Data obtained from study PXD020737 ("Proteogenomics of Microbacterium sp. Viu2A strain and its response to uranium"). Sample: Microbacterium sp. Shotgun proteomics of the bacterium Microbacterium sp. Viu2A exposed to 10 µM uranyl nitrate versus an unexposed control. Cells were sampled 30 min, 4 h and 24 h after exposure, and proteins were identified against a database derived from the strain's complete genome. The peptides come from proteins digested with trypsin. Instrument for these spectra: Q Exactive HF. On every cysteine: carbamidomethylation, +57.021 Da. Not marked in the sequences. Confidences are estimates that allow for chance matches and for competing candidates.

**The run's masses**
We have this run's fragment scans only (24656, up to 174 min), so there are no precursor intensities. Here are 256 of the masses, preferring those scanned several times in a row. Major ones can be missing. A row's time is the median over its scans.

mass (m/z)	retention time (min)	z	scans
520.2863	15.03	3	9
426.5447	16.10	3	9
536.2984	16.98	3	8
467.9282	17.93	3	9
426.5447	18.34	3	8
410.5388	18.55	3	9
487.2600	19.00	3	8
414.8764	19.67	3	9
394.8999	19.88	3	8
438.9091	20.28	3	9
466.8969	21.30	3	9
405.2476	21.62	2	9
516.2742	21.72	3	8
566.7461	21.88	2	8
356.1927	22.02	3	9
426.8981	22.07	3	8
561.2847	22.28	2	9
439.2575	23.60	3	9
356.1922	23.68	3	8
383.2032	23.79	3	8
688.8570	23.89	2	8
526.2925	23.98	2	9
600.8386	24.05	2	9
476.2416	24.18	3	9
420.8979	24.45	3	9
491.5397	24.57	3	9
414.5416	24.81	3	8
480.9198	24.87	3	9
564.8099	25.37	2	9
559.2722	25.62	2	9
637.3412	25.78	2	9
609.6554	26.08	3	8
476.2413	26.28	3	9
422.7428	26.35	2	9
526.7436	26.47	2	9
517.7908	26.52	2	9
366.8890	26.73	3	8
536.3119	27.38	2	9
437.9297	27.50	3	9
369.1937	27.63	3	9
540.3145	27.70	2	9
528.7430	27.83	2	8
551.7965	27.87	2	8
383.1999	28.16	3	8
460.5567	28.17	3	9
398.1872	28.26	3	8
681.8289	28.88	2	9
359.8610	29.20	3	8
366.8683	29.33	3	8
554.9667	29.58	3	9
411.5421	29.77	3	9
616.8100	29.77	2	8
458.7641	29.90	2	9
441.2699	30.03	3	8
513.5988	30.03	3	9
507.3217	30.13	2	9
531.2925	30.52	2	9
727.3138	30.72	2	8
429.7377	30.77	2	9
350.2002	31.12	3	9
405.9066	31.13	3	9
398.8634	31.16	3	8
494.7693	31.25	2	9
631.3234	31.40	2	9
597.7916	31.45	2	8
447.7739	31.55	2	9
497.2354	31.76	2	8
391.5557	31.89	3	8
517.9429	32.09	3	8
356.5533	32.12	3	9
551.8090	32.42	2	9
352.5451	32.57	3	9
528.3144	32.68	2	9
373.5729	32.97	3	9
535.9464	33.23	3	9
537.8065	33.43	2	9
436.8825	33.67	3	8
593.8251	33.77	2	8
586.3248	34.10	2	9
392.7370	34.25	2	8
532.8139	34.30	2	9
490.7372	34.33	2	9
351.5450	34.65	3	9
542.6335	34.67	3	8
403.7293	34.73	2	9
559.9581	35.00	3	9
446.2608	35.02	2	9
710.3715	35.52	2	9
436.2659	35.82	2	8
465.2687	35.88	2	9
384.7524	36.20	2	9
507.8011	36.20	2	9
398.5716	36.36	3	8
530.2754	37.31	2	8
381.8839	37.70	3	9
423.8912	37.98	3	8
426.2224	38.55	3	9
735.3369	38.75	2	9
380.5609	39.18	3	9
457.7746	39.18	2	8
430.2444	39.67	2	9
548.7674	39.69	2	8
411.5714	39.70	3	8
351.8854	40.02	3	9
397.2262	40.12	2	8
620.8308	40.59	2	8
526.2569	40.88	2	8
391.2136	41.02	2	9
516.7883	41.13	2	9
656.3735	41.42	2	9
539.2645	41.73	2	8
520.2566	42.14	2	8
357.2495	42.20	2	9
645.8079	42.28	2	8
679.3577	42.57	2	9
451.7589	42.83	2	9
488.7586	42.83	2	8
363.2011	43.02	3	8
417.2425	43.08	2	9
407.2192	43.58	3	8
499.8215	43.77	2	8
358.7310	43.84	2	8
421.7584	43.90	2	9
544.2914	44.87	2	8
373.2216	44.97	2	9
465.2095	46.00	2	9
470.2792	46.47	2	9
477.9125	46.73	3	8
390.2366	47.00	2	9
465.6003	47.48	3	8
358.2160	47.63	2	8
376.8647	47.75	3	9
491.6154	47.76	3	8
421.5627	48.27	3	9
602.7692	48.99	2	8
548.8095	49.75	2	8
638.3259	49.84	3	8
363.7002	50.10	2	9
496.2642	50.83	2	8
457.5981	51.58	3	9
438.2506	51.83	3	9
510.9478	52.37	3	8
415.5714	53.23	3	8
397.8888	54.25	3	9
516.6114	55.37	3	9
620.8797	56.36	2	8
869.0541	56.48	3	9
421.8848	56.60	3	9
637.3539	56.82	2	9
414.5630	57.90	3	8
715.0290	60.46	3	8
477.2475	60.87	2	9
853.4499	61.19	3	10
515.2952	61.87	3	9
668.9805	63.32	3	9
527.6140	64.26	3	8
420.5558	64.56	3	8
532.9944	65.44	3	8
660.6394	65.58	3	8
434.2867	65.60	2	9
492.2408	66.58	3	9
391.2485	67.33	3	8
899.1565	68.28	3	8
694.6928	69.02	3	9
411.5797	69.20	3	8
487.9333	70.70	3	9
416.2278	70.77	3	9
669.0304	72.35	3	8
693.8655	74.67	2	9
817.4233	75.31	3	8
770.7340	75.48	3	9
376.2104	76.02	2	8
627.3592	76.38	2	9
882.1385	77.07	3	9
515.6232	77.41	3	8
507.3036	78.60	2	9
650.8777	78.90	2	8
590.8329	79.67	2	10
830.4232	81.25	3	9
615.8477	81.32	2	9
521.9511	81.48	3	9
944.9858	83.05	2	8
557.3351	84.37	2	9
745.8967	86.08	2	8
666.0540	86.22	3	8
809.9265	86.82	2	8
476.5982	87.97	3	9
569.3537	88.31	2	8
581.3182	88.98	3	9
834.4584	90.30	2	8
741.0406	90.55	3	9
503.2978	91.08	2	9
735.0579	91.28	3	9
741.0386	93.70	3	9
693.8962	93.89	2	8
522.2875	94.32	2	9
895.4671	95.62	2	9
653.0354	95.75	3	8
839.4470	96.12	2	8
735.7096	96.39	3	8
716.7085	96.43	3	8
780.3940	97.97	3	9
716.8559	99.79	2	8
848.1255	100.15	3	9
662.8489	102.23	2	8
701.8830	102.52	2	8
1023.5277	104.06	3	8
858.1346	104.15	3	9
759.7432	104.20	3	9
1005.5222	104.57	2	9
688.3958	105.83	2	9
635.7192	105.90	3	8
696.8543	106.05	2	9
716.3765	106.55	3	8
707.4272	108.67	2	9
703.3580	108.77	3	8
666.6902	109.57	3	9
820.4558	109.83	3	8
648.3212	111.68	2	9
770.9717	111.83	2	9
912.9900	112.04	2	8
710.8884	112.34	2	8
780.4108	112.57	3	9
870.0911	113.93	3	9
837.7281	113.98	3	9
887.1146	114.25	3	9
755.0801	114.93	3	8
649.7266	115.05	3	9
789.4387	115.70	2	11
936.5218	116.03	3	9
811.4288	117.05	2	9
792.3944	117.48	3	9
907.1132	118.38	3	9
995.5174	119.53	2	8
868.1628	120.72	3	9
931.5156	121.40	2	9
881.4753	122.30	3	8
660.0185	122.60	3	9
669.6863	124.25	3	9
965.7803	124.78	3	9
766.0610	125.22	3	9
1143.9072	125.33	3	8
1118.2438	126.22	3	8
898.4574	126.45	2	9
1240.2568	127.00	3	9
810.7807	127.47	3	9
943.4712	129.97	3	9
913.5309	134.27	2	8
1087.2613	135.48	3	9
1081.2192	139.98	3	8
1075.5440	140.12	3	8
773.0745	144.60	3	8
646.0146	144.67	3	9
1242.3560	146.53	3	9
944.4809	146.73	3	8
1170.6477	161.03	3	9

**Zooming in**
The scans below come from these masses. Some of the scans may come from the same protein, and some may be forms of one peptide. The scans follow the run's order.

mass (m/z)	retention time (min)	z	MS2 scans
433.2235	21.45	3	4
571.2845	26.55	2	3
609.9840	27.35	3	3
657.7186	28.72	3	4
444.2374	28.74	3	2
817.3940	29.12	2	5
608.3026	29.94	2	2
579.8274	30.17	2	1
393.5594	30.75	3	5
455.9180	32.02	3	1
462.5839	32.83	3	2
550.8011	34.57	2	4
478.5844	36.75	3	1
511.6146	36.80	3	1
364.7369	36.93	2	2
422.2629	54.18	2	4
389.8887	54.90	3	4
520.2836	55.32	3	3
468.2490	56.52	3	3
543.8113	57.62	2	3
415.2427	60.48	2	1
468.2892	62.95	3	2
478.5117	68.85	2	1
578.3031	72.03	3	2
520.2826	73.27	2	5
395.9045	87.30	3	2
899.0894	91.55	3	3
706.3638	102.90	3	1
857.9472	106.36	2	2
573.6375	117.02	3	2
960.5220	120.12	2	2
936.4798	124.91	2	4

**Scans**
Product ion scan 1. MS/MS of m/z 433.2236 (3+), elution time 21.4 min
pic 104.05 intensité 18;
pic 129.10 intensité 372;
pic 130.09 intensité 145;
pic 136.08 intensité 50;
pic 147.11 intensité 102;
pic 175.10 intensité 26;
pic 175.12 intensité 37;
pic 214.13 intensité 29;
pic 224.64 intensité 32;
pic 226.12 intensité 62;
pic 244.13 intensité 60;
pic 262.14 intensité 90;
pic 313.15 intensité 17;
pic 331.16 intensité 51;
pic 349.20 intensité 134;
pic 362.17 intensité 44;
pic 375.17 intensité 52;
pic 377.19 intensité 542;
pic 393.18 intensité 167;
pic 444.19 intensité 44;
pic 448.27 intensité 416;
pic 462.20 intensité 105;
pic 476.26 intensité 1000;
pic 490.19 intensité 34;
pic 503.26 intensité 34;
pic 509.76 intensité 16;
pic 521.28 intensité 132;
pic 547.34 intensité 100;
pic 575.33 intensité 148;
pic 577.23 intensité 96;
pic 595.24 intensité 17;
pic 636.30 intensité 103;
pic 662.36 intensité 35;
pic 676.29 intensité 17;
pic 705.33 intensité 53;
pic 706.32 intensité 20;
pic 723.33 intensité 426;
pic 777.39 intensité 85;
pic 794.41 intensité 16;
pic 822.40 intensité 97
Match: RGYVVSDKMDK
Estimated confidence: 99%
Protein: Small ribosomal subunit protein uS17 (rpsQ, A0AAD3ZZC7, Microbacterium maritypicum)
Peak identities:
147.11,y1
262.14,y2
393.18,y3
521.28,y4
636.30,y5
723.33,y6
362.17,y6^2
822.40,y7
214.13,b2
377.19,b3
476.26,b4
575.33,b5
662.36,b6
777.39,b7
129.10,y1-18
130.09,y1-17
244.13,y2-18
375.17,y3-18
503.26,y4-18
705.33,y6-18
509.76,b9-18^2
349.20,a3
448.27,a4
547.34,a5
313.15,int SDK-18
331.16,int SDK
462.20,int SDKM
490.19,int DKMD
104.05,immonium M
136.08,immonium Y

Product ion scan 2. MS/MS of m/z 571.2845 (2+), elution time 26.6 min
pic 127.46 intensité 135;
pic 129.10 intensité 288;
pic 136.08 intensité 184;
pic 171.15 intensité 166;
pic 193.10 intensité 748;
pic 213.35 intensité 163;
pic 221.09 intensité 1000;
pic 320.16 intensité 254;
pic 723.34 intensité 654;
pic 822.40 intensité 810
Compared with scan 1, the neutral mass is about 156.09 Da lighter. Shared peaks include that scan's y6 and y7. Moved by the same mass: that scan's b3 to 221.09 (b2 here), b4 to 320.16 (b3 here).
Match: GYVVSDKMDK
Estimated confidence: 90%
Protein: Small ribosomal subunit protein uS17 (rpsQ, A0AAD3ZZC7, Microbacterium maritypicum)
Peak identities:
723.34,y6
822.40,y7
221.09,b2
320.16,b3
129.10,y1-18
193.10,a2
136.08,immonium Y

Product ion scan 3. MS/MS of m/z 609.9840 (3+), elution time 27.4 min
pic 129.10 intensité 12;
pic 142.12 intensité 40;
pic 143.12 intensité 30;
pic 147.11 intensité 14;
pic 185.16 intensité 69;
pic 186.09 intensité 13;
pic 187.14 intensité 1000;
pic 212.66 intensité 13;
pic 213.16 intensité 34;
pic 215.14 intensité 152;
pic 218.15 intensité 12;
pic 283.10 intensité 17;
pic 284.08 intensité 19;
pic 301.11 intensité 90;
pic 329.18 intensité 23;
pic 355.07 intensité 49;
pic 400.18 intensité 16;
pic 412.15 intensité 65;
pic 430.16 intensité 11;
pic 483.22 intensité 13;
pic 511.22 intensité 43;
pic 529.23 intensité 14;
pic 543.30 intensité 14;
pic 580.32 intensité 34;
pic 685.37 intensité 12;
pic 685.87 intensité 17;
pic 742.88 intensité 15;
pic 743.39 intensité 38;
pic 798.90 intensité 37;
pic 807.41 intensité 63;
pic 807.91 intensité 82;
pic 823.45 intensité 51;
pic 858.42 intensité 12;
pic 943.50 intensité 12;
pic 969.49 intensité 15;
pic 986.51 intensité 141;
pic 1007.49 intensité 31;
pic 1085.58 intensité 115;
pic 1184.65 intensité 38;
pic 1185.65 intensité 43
Match: TIEN[Deamidated]GQVVYSRPHQAK
Estimated confidence: 98%
Protein: 50S ribosomal protein L32 (rpmF, A0ACD4B1I9, Microbacterium maritypicum)
Peak identities:
147.11,y1
218.15,y2
580.32,y5
823.45,y7
986.51,y8
1085.58,y9
543.30,y9^2
1184.65,y10
685.37,y12^2
742.88,y13^2
807.41,y14^2
215.14,b2
129.10,y1-18
329.18,y3-17
969.49,y8-17
798.90,y14-17^2
187.14,a2
186.09,int GQ
301.11,int N[Deamidated]GQ
400.18,int N[Deamidated]GQV
430.16,int EN[Deamidated]GQ
685.87,y12^2 13C
807.91,y14^2 13C
1185.65,y10 13C

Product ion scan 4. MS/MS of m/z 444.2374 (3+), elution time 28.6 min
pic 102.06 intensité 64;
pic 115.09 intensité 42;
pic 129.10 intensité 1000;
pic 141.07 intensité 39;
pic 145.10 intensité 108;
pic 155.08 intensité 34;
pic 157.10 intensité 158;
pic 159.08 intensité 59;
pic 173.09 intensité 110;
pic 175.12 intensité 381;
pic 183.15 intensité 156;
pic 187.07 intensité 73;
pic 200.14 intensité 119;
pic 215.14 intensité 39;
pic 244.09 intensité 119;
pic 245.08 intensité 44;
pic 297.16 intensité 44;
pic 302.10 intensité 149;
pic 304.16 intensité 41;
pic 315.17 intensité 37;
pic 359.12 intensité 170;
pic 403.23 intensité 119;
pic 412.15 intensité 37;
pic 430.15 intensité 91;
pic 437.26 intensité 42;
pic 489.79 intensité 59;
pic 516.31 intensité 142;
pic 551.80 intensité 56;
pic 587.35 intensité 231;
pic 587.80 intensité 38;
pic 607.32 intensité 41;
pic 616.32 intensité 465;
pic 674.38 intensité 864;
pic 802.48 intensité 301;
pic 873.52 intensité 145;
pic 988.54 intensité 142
Match: VGGEDAKSALVER
Estimated confidence: 99%
Protein: ATP synthase subunit delta (atpH, A0AAD3ZZS2, Microbacterium maritypicum)
Peak identities:
175.12,y1
304.16,y2
403.23,y3
516.31,y4
587.35,y5
674.38,y6
802.48,y7
873.52,y8
437.26,y8^2
988.54,y9
587.80,y11^2
616.32,y12^2
157.10,b2
607.32,y12-18^2
129.10,a2
141.07,int SA-18
159.08,int SA
187.07,int GE
200.14,int AK
244.09,int GGE
245.08,int ED
302.10,int GED
315.17,int DAK
359.12,int GGED
102.06,immonium E

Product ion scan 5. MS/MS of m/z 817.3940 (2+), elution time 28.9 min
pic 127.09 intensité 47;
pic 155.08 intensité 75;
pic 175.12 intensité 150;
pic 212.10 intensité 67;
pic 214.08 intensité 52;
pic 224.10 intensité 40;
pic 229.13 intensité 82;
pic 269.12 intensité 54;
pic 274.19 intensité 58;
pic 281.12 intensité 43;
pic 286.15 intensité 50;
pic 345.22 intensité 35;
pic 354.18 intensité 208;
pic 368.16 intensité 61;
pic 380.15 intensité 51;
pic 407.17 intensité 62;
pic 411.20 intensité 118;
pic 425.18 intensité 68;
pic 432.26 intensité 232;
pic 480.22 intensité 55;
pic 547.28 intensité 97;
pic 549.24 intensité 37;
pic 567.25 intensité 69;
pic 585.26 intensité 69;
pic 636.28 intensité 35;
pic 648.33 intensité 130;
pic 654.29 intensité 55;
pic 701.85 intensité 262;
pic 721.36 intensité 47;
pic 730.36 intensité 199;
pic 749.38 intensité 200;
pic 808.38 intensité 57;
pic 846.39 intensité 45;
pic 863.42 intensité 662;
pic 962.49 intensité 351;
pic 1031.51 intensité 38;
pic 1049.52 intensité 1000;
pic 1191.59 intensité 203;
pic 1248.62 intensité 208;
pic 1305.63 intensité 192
Match: unassigned

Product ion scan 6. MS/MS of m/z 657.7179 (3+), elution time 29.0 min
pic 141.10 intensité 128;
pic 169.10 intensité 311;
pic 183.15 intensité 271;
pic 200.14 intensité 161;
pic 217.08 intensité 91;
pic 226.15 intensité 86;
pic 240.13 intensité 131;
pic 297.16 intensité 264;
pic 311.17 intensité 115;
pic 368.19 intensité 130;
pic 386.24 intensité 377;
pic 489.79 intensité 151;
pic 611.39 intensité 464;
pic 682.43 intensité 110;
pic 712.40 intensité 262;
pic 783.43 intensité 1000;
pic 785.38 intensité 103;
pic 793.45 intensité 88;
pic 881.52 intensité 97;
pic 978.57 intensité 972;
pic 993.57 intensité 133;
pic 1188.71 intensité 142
Match: TTAKPAAAAPIPAQAPKPAAK
Estimated confidence: 90%
Protein: Multifunctional oxoglutarate decarboxylase/oxoglutarate dehydrogenase thiamine pyrophosphate-binding subunit/dihydrolipoyllysine-residue succinyltransferase subunit (F6W70_06085, A0AAD3ZZE2, Microbacterium maritypicum)
Peak identities:
386.24,y4
611.39,y6
682.43,y7
881.52,y9
978.57,y10
489.79,y10^2
1188.71,y12
712.40,b8
783.43,b9
993.57,b11
793.45,b17^2
200.14,y2-18
141.10,int PA-28
169.10,int PA
226.15,int KP
240.13,int PAA
297.16,int PAQ
311.17,int PAAA
368.19,int PAQA

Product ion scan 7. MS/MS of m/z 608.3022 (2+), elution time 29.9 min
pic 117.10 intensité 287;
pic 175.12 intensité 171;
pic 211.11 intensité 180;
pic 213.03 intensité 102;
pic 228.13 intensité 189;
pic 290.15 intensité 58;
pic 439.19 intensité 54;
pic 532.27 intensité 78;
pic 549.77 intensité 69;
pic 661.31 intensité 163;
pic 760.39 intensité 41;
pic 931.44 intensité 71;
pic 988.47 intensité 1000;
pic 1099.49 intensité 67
Match: VQGGNVELEDR
Estimated confidence: 99%
Protein: DUF3097 domain-containing protein (F6W70_06235, A0AAD3X494, Microbacterium maritypicum)
Peak identities:
175.12,y1
290.15,y2
532.27,y4
661.31,y5
760.39,y6
931.44,y8
988.47,y9
228.13,b2
549.77,y10-18^2
211.11,b2-17
439.19,b5-17

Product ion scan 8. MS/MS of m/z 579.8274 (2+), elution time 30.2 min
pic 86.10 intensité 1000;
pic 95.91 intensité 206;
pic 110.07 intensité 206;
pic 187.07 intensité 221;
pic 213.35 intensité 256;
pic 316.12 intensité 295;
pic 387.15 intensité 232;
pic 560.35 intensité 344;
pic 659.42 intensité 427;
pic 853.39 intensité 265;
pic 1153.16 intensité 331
Match: ADEALVISGRK
Estimated confidence: 99%
Protein: Flotillin (MLI01_29580, A0A4Y4BDU8, Microbacterium maritypicum)
Peak identities:
560.35,y5
659.42,y6
187.07,b2
316.12,b3
387.15,b4
86.10,immonium L/I

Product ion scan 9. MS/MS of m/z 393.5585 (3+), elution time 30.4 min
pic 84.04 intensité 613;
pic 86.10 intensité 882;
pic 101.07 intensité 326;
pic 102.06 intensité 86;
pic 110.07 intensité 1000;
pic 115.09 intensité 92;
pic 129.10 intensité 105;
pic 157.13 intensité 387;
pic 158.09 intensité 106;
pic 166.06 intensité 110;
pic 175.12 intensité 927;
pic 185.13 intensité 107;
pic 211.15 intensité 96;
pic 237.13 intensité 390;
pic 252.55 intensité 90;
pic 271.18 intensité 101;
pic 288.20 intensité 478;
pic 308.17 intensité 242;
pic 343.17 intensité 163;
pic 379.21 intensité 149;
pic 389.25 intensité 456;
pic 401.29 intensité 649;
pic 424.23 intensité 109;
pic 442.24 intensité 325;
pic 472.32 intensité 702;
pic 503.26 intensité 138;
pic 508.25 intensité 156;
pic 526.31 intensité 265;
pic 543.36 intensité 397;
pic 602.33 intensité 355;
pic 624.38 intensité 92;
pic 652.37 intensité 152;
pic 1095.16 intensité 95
Match: VHAAEQAALIR
Estimated confidence: 99%
Protein: Multifunctional oxoglutarate decarboxylase/oxoglutarate dehydrogenase thiamine pyrophosphate-binding subunit/dihydrolipoyllysine-residue succinyltransferase subunit (F6W70_06085, A0AAD3ZZE2, Microbacterium maritypicum)
Peak identities:
175.12,y1
288.20,y2
401.29,y3
472.32,y4
543.36,y5
237.13,b2
308.17,b3
379.21,b4
508.25,b5
158.09,y1-17
271.18,y2-17
157.13,int AL-28
185.13,int AL
84.04,immonium E-18
86.10,immonium L/I
101.07,immonium Q
102.06,immonium E
110.07,immonium H

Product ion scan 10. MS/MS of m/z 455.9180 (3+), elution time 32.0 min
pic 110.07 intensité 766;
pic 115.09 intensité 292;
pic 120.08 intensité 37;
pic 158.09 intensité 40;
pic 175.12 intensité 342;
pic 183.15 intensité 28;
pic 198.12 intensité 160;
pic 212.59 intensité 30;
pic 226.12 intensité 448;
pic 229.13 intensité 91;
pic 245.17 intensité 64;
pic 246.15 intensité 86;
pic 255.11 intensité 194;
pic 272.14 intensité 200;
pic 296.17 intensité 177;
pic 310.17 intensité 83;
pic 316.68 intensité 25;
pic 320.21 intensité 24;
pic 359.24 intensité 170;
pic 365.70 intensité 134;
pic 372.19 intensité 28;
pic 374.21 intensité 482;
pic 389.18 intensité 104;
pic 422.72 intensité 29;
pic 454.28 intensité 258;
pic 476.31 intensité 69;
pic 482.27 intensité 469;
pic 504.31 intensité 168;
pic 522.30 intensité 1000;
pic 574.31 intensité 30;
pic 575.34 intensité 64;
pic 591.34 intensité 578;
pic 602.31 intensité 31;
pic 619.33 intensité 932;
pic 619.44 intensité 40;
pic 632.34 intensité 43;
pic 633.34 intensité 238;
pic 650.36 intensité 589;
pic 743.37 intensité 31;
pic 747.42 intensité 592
Match: HRDPLSPAVFAR
Estimated confidence: 60%
Other possibilities: HRDPLPSAVFAR (30%)
The peaks leave doubt about the order of one residue pair.
Protein: ADP-heptose:LPS heptosyltransferase (NS220_11920, A0A147EVE5, Microbacterium testaceum), if the peptide is right
Peak identities, taking the likeliest candidate:
175.12,y1
246.15,y2
747.42,y7
374.21,y7^2
619.33,b5
310.17,b5^2
158.09,y1-17
229.13,y2-17
365.70,y7-17^2
602.31,b5-17
591.34,a5
482.27,int RDPL
110.07,immonium H
120.08,immonium F

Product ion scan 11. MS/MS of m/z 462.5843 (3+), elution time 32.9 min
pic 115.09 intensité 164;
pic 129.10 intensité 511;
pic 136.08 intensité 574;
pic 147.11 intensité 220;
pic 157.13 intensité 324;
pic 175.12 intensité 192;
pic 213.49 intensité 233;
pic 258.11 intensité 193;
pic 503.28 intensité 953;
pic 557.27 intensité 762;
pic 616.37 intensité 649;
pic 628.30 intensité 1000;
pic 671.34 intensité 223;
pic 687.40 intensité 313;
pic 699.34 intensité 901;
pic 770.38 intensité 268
Match: ERAAEAAAIEQVK
Estimated confidence: 99%
Protein: Flotillin (MLI01_29580, A0A4Y4BDU8, Microbacterium maritypicum)
Peak identities:
147.11,y1
503.28,y4
616.37,y5
687.40,y6
557.27,b5
628.30,b6
699.34,b7
770.38,b8
129.10,y1-18
671.34,a7
258.11,int EQ

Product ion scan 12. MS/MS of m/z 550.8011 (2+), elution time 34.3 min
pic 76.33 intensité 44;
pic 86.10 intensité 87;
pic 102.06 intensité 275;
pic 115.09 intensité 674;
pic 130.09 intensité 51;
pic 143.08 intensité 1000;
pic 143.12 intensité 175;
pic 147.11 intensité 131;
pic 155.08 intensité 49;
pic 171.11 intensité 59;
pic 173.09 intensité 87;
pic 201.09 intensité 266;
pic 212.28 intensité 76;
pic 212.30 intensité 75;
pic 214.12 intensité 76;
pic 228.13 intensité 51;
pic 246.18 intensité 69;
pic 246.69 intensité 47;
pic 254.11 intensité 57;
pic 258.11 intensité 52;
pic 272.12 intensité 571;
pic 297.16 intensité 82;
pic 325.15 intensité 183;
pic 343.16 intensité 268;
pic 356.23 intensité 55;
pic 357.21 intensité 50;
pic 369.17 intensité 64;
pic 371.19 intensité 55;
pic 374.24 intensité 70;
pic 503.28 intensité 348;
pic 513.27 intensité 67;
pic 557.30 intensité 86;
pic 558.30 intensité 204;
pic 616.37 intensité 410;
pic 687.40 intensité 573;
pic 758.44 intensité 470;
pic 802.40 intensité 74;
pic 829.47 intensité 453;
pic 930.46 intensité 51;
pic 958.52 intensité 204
Relative to scan 11, the neutral mass is about 285.14 Da lighter. Recurring here: that scan's y1, y4, y5 and y6. Moved by the same mass: that scan's b5 to 272.12 (b3 here), b6 to 343.16 (b4 here).
Match: AAEAAAIEQVK
Estimated confidence: 99%
Protein: Flotillin (MLI01_29580, A0A4Y4BDU8, Microbacterium maritypicum)
Peak identities:
147.11,y1
246.18,y2
374.24,y3
503.28,y4
616.37,y5
687.40,y6
758.44,y7
829.47,y8
958.52,y9
143.08,b2
272.12,b3
343.16,b4
130.09,y1-17
356.23,y3-18
357.21,y3-17
254.11,b3-18
325.15,b4-18
115.09,a2
173.09,int AE-28
201.09,int AE
214.12,int AAA
228.13,int QV
258.11,int EQ
371.19,int IEQ
86.10,immonium L/I
102.06,immonium E

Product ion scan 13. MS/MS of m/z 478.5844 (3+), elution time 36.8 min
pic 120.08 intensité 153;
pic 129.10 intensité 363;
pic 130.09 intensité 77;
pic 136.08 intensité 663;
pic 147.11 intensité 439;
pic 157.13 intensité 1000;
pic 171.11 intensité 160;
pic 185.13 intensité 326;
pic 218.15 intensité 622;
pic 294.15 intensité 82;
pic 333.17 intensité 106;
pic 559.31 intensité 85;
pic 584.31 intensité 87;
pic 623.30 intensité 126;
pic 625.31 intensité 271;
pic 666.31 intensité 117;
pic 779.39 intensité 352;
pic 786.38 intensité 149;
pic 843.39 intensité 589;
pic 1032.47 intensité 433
Match: ALVREQAGEFDAK
Estimated confidence: 90%
Protein: UDP-galactopyranose mutase (glf, A0AAD3ZZF5, Microbacterium maritypicum)
Peak identities:
147.11,y1
218.15,y2
333.17,y3
666.31,y6
625.31,y11^2
185.13,b2
129.10,y1-18
130.09,y1-17
157.13,a2
120.08,immonium F

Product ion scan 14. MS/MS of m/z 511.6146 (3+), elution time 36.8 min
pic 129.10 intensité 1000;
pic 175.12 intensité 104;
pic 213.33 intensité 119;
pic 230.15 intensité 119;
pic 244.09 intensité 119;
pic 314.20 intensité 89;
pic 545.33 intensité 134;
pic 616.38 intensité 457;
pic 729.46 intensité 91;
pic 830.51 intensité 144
Match: TKNETETLAEKLR
Estimated confidence: 98%
Protein: ATP-dependent RNA helicase DeaD (deaD, A0AAD4A0C5, Microbacterium maritypicum)
Peak identities:
175.12,y1
545.33,y4
616.38,y5
729.46,y6
830.51,y7
230.15,b2
244.09,int NE

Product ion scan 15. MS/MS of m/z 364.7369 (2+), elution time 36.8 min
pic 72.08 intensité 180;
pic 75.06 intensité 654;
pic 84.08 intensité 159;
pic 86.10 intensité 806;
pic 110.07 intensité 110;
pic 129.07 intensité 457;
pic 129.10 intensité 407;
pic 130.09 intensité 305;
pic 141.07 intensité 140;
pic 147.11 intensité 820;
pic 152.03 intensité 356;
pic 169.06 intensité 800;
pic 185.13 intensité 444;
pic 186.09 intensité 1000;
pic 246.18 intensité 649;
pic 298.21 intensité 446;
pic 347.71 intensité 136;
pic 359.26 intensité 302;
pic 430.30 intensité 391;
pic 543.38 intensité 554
Match: GQLALVK
Estimated confidence: 99%
Protein: Large ribosomal subunit protein bL25 (rplY, A0A4Y4B805, Microbacterium maritypicum)
Peak identities:
147.11,y1
246.18,y2
359.26,y3
430.30,y4
543.38,y5
186.09,b2
129.10,y1-18
130.09,y1-17
169.06,b2-17
185.13,int LA
298.21,int LAL
72.08,immonium V
84.08,immonium K-17
86.10,immonium L/I

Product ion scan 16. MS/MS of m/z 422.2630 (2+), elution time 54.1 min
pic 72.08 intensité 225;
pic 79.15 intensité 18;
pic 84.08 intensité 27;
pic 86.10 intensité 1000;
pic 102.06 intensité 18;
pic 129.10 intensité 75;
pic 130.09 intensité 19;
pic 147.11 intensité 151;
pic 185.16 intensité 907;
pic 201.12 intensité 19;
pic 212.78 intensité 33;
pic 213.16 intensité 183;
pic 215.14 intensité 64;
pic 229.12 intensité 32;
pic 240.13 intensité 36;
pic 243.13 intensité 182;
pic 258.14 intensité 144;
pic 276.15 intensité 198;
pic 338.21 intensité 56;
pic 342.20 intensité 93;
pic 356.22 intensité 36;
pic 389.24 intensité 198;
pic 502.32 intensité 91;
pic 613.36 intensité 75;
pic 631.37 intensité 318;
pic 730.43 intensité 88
Match: LVEILEK
Estimated confidence: 99%
Protein: Small ribosomal subunit protein uS17 (rpsQ, A0AAD3ZZC7, Microbacterium maritypicum)
Peak identities:
147.11,y1
276.15,y2
389.24,y3
502.32,y4
631.37,y5
730.43,y6
213.16,b2
342.20,b3
129.10,y1-18
130.09,y1-17
258.14,y2-18
613.36,y5-18
185.16,a2
201.12,int VE-28
215.14,int EI-28
229.12,int VE
243.13,int EI
338.21,int EIL-18
356.22,int EIL
72.08,immonium V
84.08,immonium K-17
86.10,immonium L/I
102.06,immonium E

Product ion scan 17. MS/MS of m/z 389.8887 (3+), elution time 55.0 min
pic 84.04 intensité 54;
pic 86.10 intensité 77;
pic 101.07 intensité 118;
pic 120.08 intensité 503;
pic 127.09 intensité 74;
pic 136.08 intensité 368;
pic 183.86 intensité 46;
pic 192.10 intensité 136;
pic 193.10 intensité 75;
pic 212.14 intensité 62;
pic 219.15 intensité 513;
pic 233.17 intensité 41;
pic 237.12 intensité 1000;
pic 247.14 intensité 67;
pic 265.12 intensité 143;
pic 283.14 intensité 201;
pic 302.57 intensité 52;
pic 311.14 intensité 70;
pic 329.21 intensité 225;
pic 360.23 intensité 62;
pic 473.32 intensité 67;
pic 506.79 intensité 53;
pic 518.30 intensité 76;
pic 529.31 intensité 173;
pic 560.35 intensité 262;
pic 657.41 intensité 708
Match: TYFVPSLGRK
Estimated confidence: 99%
Protein: 50S ribosomal protein L28 (rpmB, A0ACD4B566, Microbacterium maritypicum)
Peak identities:
360.23,y3
473.32,y4
560.35,y5
657.41,y6
329.21,y6^2
265.12,b2
237.12,a2
219.15,int FV-28
247.14,int FV
283.14,int YF-28
311.14,int YF
86.10,immonium L/I
120.08,immonium F
136.08,immonium Y

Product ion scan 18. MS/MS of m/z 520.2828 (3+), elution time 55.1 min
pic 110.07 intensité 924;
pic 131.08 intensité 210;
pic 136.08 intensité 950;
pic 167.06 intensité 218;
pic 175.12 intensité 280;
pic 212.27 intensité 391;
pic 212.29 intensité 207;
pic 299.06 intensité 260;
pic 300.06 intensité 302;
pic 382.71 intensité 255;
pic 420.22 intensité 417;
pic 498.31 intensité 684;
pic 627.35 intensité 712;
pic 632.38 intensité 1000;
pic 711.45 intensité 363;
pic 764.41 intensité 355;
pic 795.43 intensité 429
Match: RLIDEHYLVGSTR
Estimated confidence: 99%
Protein: Transcriptional regulator (MLI01_10960, A0A4Y4B345, Microbacterium maritypicum)
Peak identities:
175.12,y1
420.22,y4
632.38,y6
795.43,y7
498.31,b4
627.35,b5
764.41,b6
382.71,b6^2
110.07,immonium H
136.08,immonium Y

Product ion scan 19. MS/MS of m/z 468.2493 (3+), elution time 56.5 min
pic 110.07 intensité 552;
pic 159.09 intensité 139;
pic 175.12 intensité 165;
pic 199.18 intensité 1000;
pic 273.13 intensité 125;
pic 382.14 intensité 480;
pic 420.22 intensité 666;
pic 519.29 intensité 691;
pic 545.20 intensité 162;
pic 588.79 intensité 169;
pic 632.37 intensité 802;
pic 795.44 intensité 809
Relative to scan 18, the neutral mass is about 156.10 Da lighter. Recurring here: scan 18's y1, y4, y6 and y7.
Match: LIDEHYLVGSTR
Estimated confidence: 99%
Protein: Transcriptional regulator (MLI01_10960, A0A4Y4B345, Microbacterium maritypicum)
Peak identities:
175.12,y1
420.22,y4
519.29,y5
632.37,y6
795.44,y7
588.79,y10^2
199.18,a2
382.14,int DEH
545.20,int DEHY
110.07,immonium H

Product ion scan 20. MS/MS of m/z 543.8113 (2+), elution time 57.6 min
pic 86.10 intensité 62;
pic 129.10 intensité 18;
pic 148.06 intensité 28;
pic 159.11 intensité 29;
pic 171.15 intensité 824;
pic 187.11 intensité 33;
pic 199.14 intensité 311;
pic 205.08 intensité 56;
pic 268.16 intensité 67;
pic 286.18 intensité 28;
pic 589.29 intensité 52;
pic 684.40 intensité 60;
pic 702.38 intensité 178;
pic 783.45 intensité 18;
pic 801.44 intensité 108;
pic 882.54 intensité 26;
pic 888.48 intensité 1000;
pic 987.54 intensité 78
Match: VVSVLRVEGE
Estimated confidence: 99%
Protein: Homoserine dehydrogenase (F6W70_06435, A0AAD3ZZJ3, Microbacterium maritypicum)
Peak identities:
148.06,y1
205.08,y2
589.29,y5
702.38,y6
801.44,y7
888.48,y8
987.54,y9
199.14,b2
286.18,b3
882.54,b8
268.16,b3-18
171.15,a2
159.11,int VS-28
187.11,int VS
86.10,immonium L/I

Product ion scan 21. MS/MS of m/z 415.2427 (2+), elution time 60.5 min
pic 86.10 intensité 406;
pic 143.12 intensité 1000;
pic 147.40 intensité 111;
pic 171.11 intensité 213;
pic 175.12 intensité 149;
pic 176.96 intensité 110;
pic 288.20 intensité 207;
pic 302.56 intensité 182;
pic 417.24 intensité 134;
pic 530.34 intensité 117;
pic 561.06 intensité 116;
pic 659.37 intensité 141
Match: GLEIEIR
Estimated confidence: 90%
Other possibilities: AVELLER (5%)
More than one sequence is compatible with the scan.
Protein: YbaK/aminoacyl-tRNA synthetase-associated domain-containing protein (MLI01_01340, A0A4Y4B318, Microbacterium maritypicum)
Peak identities, taking the likeliest candidate:
175.12,y1
288.20,y2
417.24,y3
530.34,y4
659.37,y5
171.11,b2
143.12,a2
86.10,immonium L/I

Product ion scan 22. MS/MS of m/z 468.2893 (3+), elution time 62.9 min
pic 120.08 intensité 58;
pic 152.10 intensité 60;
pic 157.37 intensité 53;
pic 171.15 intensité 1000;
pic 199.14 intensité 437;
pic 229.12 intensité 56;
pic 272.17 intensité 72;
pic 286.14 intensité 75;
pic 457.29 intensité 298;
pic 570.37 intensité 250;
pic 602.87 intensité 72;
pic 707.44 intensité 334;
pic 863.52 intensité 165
Match: VVLDIGVHLGKPR
Estimated confidence: 99%
Protein: DUF885 domain-containing protein (MLI01_18650, A0A4Y4B987, Microbacterium maritypicum)
Peak identities:
272.17,y2
457.29,y4
570.37,y5
707.44,y6
863.52,y8
602.87,y11^2
199.14,b2
171.15,a2
229.12,int LD
286.14,int DIG

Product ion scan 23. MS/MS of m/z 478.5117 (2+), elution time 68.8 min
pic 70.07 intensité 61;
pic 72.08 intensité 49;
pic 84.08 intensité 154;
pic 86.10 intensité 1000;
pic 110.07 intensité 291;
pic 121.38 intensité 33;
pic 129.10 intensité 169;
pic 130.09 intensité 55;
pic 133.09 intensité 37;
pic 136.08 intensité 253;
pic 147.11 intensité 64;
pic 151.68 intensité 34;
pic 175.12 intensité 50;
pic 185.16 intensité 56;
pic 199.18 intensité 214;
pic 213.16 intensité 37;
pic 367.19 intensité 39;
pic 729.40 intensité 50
Match: unidentified

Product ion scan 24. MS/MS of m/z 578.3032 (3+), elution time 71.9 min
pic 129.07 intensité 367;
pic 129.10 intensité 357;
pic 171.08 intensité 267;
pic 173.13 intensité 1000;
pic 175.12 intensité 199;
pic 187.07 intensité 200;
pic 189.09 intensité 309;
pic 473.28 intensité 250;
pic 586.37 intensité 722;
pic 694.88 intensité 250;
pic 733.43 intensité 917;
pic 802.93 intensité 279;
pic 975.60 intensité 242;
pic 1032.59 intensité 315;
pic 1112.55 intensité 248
Match: GASEGEGLGNKFLANIR
Estimated confidence: 90%
Protein: Ribosome-binding ATPase YchF (ychF, A0AAD3X3V4, Microbacterium maritypicum)
Peak identities:
175.12,y1
473.28,y4
586.37,y5
733.43,y6
1032.59,y9
694.88,y13^2
802.93,y15^2
129.07,b2
187.07,int EG

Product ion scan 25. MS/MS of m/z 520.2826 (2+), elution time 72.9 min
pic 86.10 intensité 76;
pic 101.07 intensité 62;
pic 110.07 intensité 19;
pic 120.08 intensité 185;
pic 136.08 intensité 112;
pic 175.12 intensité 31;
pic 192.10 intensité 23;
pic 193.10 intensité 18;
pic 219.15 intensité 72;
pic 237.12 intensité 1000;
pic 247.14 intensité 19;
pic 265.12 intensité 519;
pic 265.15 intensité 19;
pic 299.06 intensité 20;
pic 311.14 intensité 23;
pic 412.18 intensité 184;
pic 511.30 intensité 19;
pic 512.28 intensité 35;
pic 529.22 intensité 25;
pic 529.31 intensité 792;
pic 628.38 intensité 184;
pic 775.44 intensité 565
Relative to scan 17, the neutral mass is about 128.09 Da lighter. Shared peaks include scan 17's b2. Shifted by that mass, divided by the ion's charge: that scan's y6 to 529.31 (y5 here), y6^2 to 265.15 (y5^2 here).
Match: TYFVPSLGR
Estimated confidence: 99%
Protein: 50S ribosomal protein L28 (rpmB, A0ACD4B566, Microbacterium maritypicum)
Peak identities:
175.12,y1
529.31,y5
265.15,y5^2
628.38,y6
775.44,y7
265.12,b2
412.18,b3
511.30,y5-18
512.28,y5-17
237.12,a2
219.15,int FV-28
247.14,int FV
311.14,int YF
86.10,immonium L/I
120.08,immonium F
136.08,immonium Y

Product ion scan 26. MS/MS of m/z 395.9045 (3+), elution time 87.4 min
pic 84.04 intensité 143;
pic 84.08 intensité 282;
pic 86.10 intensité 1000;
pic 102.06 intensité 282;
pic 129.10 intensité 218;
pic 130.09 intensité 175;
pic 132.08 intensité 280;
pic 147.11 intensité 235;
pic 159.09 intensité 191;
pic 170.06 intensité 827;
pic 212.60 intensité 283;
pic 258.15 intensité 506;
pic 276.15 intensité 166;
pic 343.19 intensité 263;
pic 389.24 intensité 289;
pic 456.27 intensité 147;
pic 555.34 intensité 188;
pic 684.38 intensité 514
Against scan 16, the neutral mass is about 342.18 Da heavier. The peaks in common include scan 16's y1, y2 and y3. Shifted by that mass: that scan's b2 to 555.34 (b4 here), b3 to 684.38 (b5 here).
Match: WRLVEILEK
Estimated confidence: 99%
Protein: Small ribosomal subunit protein uS17 (rpsQ, A0AAD3ZZC7, Microbacterium maritypicum)
Peak identities:
147.11,y1
276.15,y2
389.24,y3
343.19,b2
456.27,b3
555.34,b4
684.38,b5
129.10,y1-18
130.09,y1-17
258.15,y2-18
84.04,immonium E-18
84.08,immonium K-17
86.10,immonium L/I
102.06,immonium E
159.09,immonium W

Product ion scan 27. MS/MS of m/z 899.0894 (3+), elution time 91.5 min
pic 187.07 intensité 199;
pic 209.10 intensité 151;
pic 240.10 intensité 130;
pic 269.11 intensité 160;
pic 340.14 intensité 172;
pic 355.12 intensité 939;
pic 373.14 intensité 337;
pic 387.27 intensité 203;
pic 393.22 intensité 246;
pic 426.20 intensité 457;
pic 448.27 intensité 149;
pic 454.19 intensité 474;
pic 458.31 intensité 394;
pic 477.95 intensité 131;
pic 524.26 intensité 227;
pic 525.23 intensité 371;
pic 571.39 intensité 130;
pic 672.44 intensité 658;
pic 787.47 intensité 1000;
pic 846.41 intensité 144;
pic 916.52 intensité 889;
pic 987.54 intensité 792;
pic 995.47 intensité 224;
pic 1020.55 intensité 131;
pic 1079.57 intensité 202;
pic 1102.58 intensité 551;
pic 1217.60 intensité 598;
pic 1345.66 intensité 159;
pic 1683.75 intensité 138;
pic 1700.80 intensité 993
Match: EGADVAIAHMPEEQDDAEDTLALVR
Estimated confidence: 99%
Protein: NAD(P)-dependent oxidoreductase (F6W70_02500, A0A4Y4B7C3, Microbacterium maritypicum)
Peak identities:
387.27,y3
458.31,y4
571.39,y5
672.44,y6
787.47,y7
916.52,y8
987.54,y9
1102.58,y10
1217.60,y11
1345.66,y12
1700.80,y15
187.07,b2
373.14,b4
995.47,b10
1683.75,y15-17
240.10,b3-18
355.12,b4-18
454.19,b5-18
525.23,b6-18
846.41,b9-18
209.10,int AH
269.11,int HM
340.14,int AHM
393.22,int AIAH

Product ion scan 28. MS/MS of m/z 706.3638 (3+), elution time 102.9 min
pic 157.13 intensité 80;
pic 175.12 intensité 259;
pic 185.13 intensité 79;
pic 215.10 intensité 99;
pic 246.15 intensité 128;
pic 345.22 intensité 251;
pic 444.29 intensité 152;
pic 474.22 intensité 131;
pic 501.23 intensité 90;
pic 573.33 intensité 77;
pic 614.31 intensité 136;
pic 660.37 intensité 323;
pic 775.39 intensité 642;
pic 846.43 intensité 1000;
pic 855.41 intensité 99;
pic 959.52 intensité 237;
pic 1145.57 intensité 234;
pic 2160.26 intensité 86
Match: ATEQALSATVDALADSEVVAR
Estimated confidence: 99%
Protein: Homoserine dehydrogenase (F6W70_06435, A0AAD3ZZJ3, Microbacterium maritypicum)
Peak identities:
175.12,y1
246.15,y2
345.22,y3
444.29,y4
573.33,y5
660.37,y6
775.39,y7
846.43,y8
959.52,y9
1145.57,y11
501.23,b5
614.31,b6
855.41,b9-18
157.13,int AL-28
185.13,int AL

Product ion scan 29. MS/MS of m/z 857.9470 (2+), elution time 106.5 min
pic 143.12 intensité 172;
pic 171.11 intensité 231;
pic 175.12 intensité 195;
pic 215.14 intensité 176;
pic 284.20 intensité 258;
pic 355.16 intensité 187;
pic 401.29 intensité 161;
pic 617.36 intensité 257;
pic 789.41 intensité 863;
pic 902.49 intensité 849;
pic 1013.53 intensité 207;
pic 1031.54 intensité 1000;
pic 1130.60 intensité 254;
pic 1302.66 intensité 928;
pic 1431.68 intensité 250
Match: GLLEGDVEIGDTDLLR
Estimated confidence: 99%
Protein: Homoserine kinase (thrB, A0AAJ5V917, Microbacterium maritypicum)
Peak identities:
175.12,y1
401.29,y3
617.36,y5
789.41,y7
902.49,y8
1031.54,y9
1130.60,y10
1302.66,y12
1431.68,y13
171.11,b2
284.20,b3
1013.53,y9-18
143.12,a2

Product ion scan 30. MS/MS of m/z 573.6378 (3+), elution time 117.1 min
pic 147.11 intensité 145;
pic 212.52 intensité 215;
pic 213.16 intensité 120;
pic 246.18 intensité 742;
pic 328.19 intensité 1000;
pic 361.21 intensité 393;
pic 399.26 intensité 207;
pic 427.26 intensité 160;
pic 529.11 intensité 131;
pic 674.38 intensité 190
Match: VLDEVGITCSVGVAATK
Estimated confidence: 60%
Other possibilities: something unlisted (40%)
Protein: DNA polymerase IV (dinB, A0AAJ6ASX1, Microbacterium maritypicum), if the peptide is right
Peak identities:
147.11,y1
213.16,b2
328.19,b3

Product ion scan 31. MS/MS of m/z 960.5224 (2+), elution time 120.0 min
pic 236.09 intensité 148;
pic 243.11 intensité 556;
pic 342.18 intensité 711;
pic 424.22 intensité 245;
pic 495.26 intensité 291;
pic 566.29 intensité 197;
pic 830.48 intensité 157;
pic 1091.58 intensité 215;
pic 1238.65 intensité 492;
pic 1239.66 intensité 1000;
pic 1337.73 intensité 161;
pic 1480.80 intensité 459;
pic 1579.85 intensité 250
Match: QNVVAAVFGGFSAGAQGVLK
Estimated confidence: 90%
Protein: ATP synthase subunit delta (atpH, A0AAD3ZZS2, Microbacterium maritypicum)
Peak identities:
830.48,y9
1091.58,y12
1238.65,y13
1337.73,y14
243.11,b2
342.18,b3
424.22,b4-17
495.26,b5-17
566.29,b6-17

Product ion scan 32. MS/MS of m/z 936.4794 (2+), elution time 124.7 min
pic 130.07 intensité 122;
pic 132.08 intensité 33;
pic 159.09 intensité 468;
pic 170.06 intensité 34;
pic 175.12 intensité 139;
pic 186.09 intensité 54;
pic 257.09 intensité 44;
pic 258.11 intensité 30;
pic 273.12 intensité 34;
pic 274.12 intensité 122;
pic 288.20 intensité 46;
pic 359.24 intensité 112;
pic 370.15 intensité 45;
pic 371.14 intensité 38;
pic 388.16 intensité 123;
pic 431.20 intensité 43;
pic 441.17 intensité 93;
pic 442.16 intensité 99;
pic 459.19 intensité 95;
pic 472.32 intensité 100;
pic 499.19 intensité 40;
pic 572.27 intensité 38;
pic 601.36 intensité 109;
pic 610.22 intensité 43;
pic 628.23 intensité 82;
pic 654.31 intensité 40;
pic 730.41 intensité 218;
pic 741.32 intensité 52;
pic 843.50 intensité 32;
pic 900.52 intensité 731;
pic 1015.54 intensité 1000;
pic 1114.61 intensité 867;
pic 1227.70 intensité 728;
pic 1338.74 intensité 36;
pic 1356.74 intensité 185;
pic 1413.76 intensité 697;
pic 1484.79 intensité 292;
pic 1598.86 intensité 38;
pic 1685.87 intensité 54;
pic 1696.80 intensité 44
Match: WSNAGELVDGIEELAIR
Estimated confidence: 99%
Protein: ATP synthase subunit delta (atpH, A0AAD3ZZS2, Microbacterium maritypicum)
Peak identities:
175.12,y1
288.20,y2
359.24,y3
472.32,y4
601.36,y5
730.41,y6
843.50,y7
900.52,y8
1015.54,y9
1114.61,y10
1227.70,y11
1356.74,y12
1413.76,y13
1484.79,y14
1685.87,y16
274.12,b2
388.16,b3
459.19,b4
370.15,b3-18
371.14,b3-17
499.19,b5-17
628.23,b6-17
741.32,b7-17
431.20,a4
186.09,int NA
258.11,int AGE
273.12,int SNA
159.09,immonium W

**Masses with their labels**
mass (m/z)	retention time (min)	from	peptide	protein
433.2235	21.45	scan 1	RGYVVSDKMDK	rpsQ
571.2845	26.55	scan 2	GYVVSDKMDK	rpsQ
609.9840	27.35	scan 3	TIEN[Deamidated]GQVVYSRPHQAK	rpmF
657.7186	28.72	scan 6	TTAKPAAAAPIPAQAPKPAAK	Multifunctional oxoglutarate decarboxylase/oxoglutarate dehydrogenase thiamine pyrophosphate-binding subunit/dihydrolipoyllysine-residue succinyltransferase subunit (A0AAD3ZZE2)
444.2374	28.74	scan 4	VGGEDAKSALVER	atpH
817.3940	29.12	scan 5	unknown	-
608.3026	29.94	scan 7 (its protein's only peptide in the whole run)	VQGGNVELEDR	DUF3097 domain-containing protein (A0AAD3X494) (rests on one peptide)
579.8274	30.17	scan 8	ADEALVISGRK	Flotillin (A0A4Y4BDU8)
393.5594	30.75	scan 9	VHAAEQAALIR	Multifunctional oxoglutarate decarboxylase/oxoglutarate dehydrogenase thiamine pyrophosphate-binding subunit/dihydrolipoyllysine-residue succinyltransferase subunit (A0AAD3ZZE2)
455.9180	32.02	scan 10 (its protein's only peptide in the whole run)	HRDPLSPAVFAR (uncertain)	ADP-heptose:LPS heptosyltransferase (A0A147EVE5), if the peptide is right (rests on one peptide)
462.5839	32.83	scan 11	ERAAEAAAIEQVK	Flotillin (A0A4Y4BDU8)
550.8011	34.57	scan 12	AAEAAAIEQVK	Flotillin (A0A4Y4BDU8)
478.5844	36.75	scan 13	ALVREQAGEFDAK	glf
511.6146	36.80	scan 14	TKNETETLAEKLR	deaD
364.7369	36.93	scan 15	GQLALVK	rplY
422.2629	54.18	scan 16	LVEILEK	rpsQ
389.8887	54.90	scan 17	TYFVPSLGRK	rpmB
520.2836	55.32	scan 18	RLIDEHYLVGSTR	Transcriptional regulator (A0A4Y4B345)
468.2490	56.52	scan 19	LIDEHYLVGSTR	Transcriptional regulator (A0A4Y4B345)
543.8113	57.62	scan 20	VVSVLRVEGE	Homoserine dehydrogenase (A0AAD3ZZJ3)
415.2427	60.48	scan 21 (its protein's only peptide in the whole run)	GLEIEIR	YbaK/aminoacyl-tRNA synthetase-associated domain-containing protein (A0A4Y4B318) (rests on one peptide)
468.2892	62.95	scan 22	VVLDIGVHLGKPR	DUF885 domain-containing protein (A0A4Y4B987)
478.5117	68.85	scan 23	unknown	-
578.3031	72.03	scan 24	GASEGEGLGNKFLANIR	ychF
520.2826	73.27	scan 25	TYFVPSLGR	rpmB
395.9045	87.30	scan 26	WRLVEILEK	rpsQ
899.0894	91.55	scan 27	EGADVAIAHMPEEQDDAEDTLALVR	NAD(P)-dependent oxidoreductase (A0A4Y4B7C3)
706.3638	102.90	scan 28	ATEQALSATVDALADSEVVAR	Homoserine dehydrogenase (A0AAD3ZZJ3)
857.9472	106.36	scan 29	GLLEGDVEIGDTDLLR	thrB
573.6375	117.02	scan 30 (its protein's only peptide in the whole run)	VLDEVGITCSVGVAATK (uncertain)	dinB, if the peptide is right (rests on one peptide)
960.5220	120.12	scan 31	QNVVAAVFGGFSAGAQGVLK	atpH
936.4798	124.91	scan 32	WSNAGELVDGIEELAIR	atpH

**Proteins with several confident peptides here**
- Scans 1, 2, 16 and 26: 4 peptides of Small ribosomal subunit protein uS17 (rpsQ, A0AAD3ZZC7, Microbacterium maritypicum). These scans cover residues 36-46 and 100-108 of its 110 residues.
- Scans 4, 31 and 32: 3 peptides of ATP synthase subunit delta (atpH, A0AAD3ZZS2, Microbacterium maritypicum). These scans cover residues 58-77, 84-100 and 136-148 of its 263 residues.
- Scans 6 and 9: 2 peptides of Multifunctional oxoglutarate decarboxylase/oxoglutarate dehydrogenase thiamine pyrophosphate-binding subunit/dihydrolipoyllysine-residue succinyltransferase subunit (F6W70_06085, A0AAD3ZZE2, Microbacterium maritypicum). These scans cover residues 84-104 and 1212-1222 of its 1228 residues.
- Scans 8, 11 and 12: 3 peptides of Flotillin (MLI01_29580, A0A4Y4BDU8, Microbacterium maritypicum). These scans cover residues 40-50 and 326-338 of its 534 residues.
- Scans 17 and 25: 2 peptides of 50S ribosomal protein L28 (rpmB, A0ACD4B566, Microbacterium maritypicum). These scans cover residues 37-46 of its 78 residues.
- Scans 18 and 19: 2 peptides of Transcriptional regulator (MLI01_10960, A0A4Y4B345, Microbacterium maritypicum). These scans cover residues 38-50 of its 122 residues.
- Scans 20 and 28: 2 peptides of Homoserine dehydrogenase (F6W70_06435, A0AAD3ZZJ3, Microbacterium maritypicum). These scans cover residues 404-434 of its 434 residues.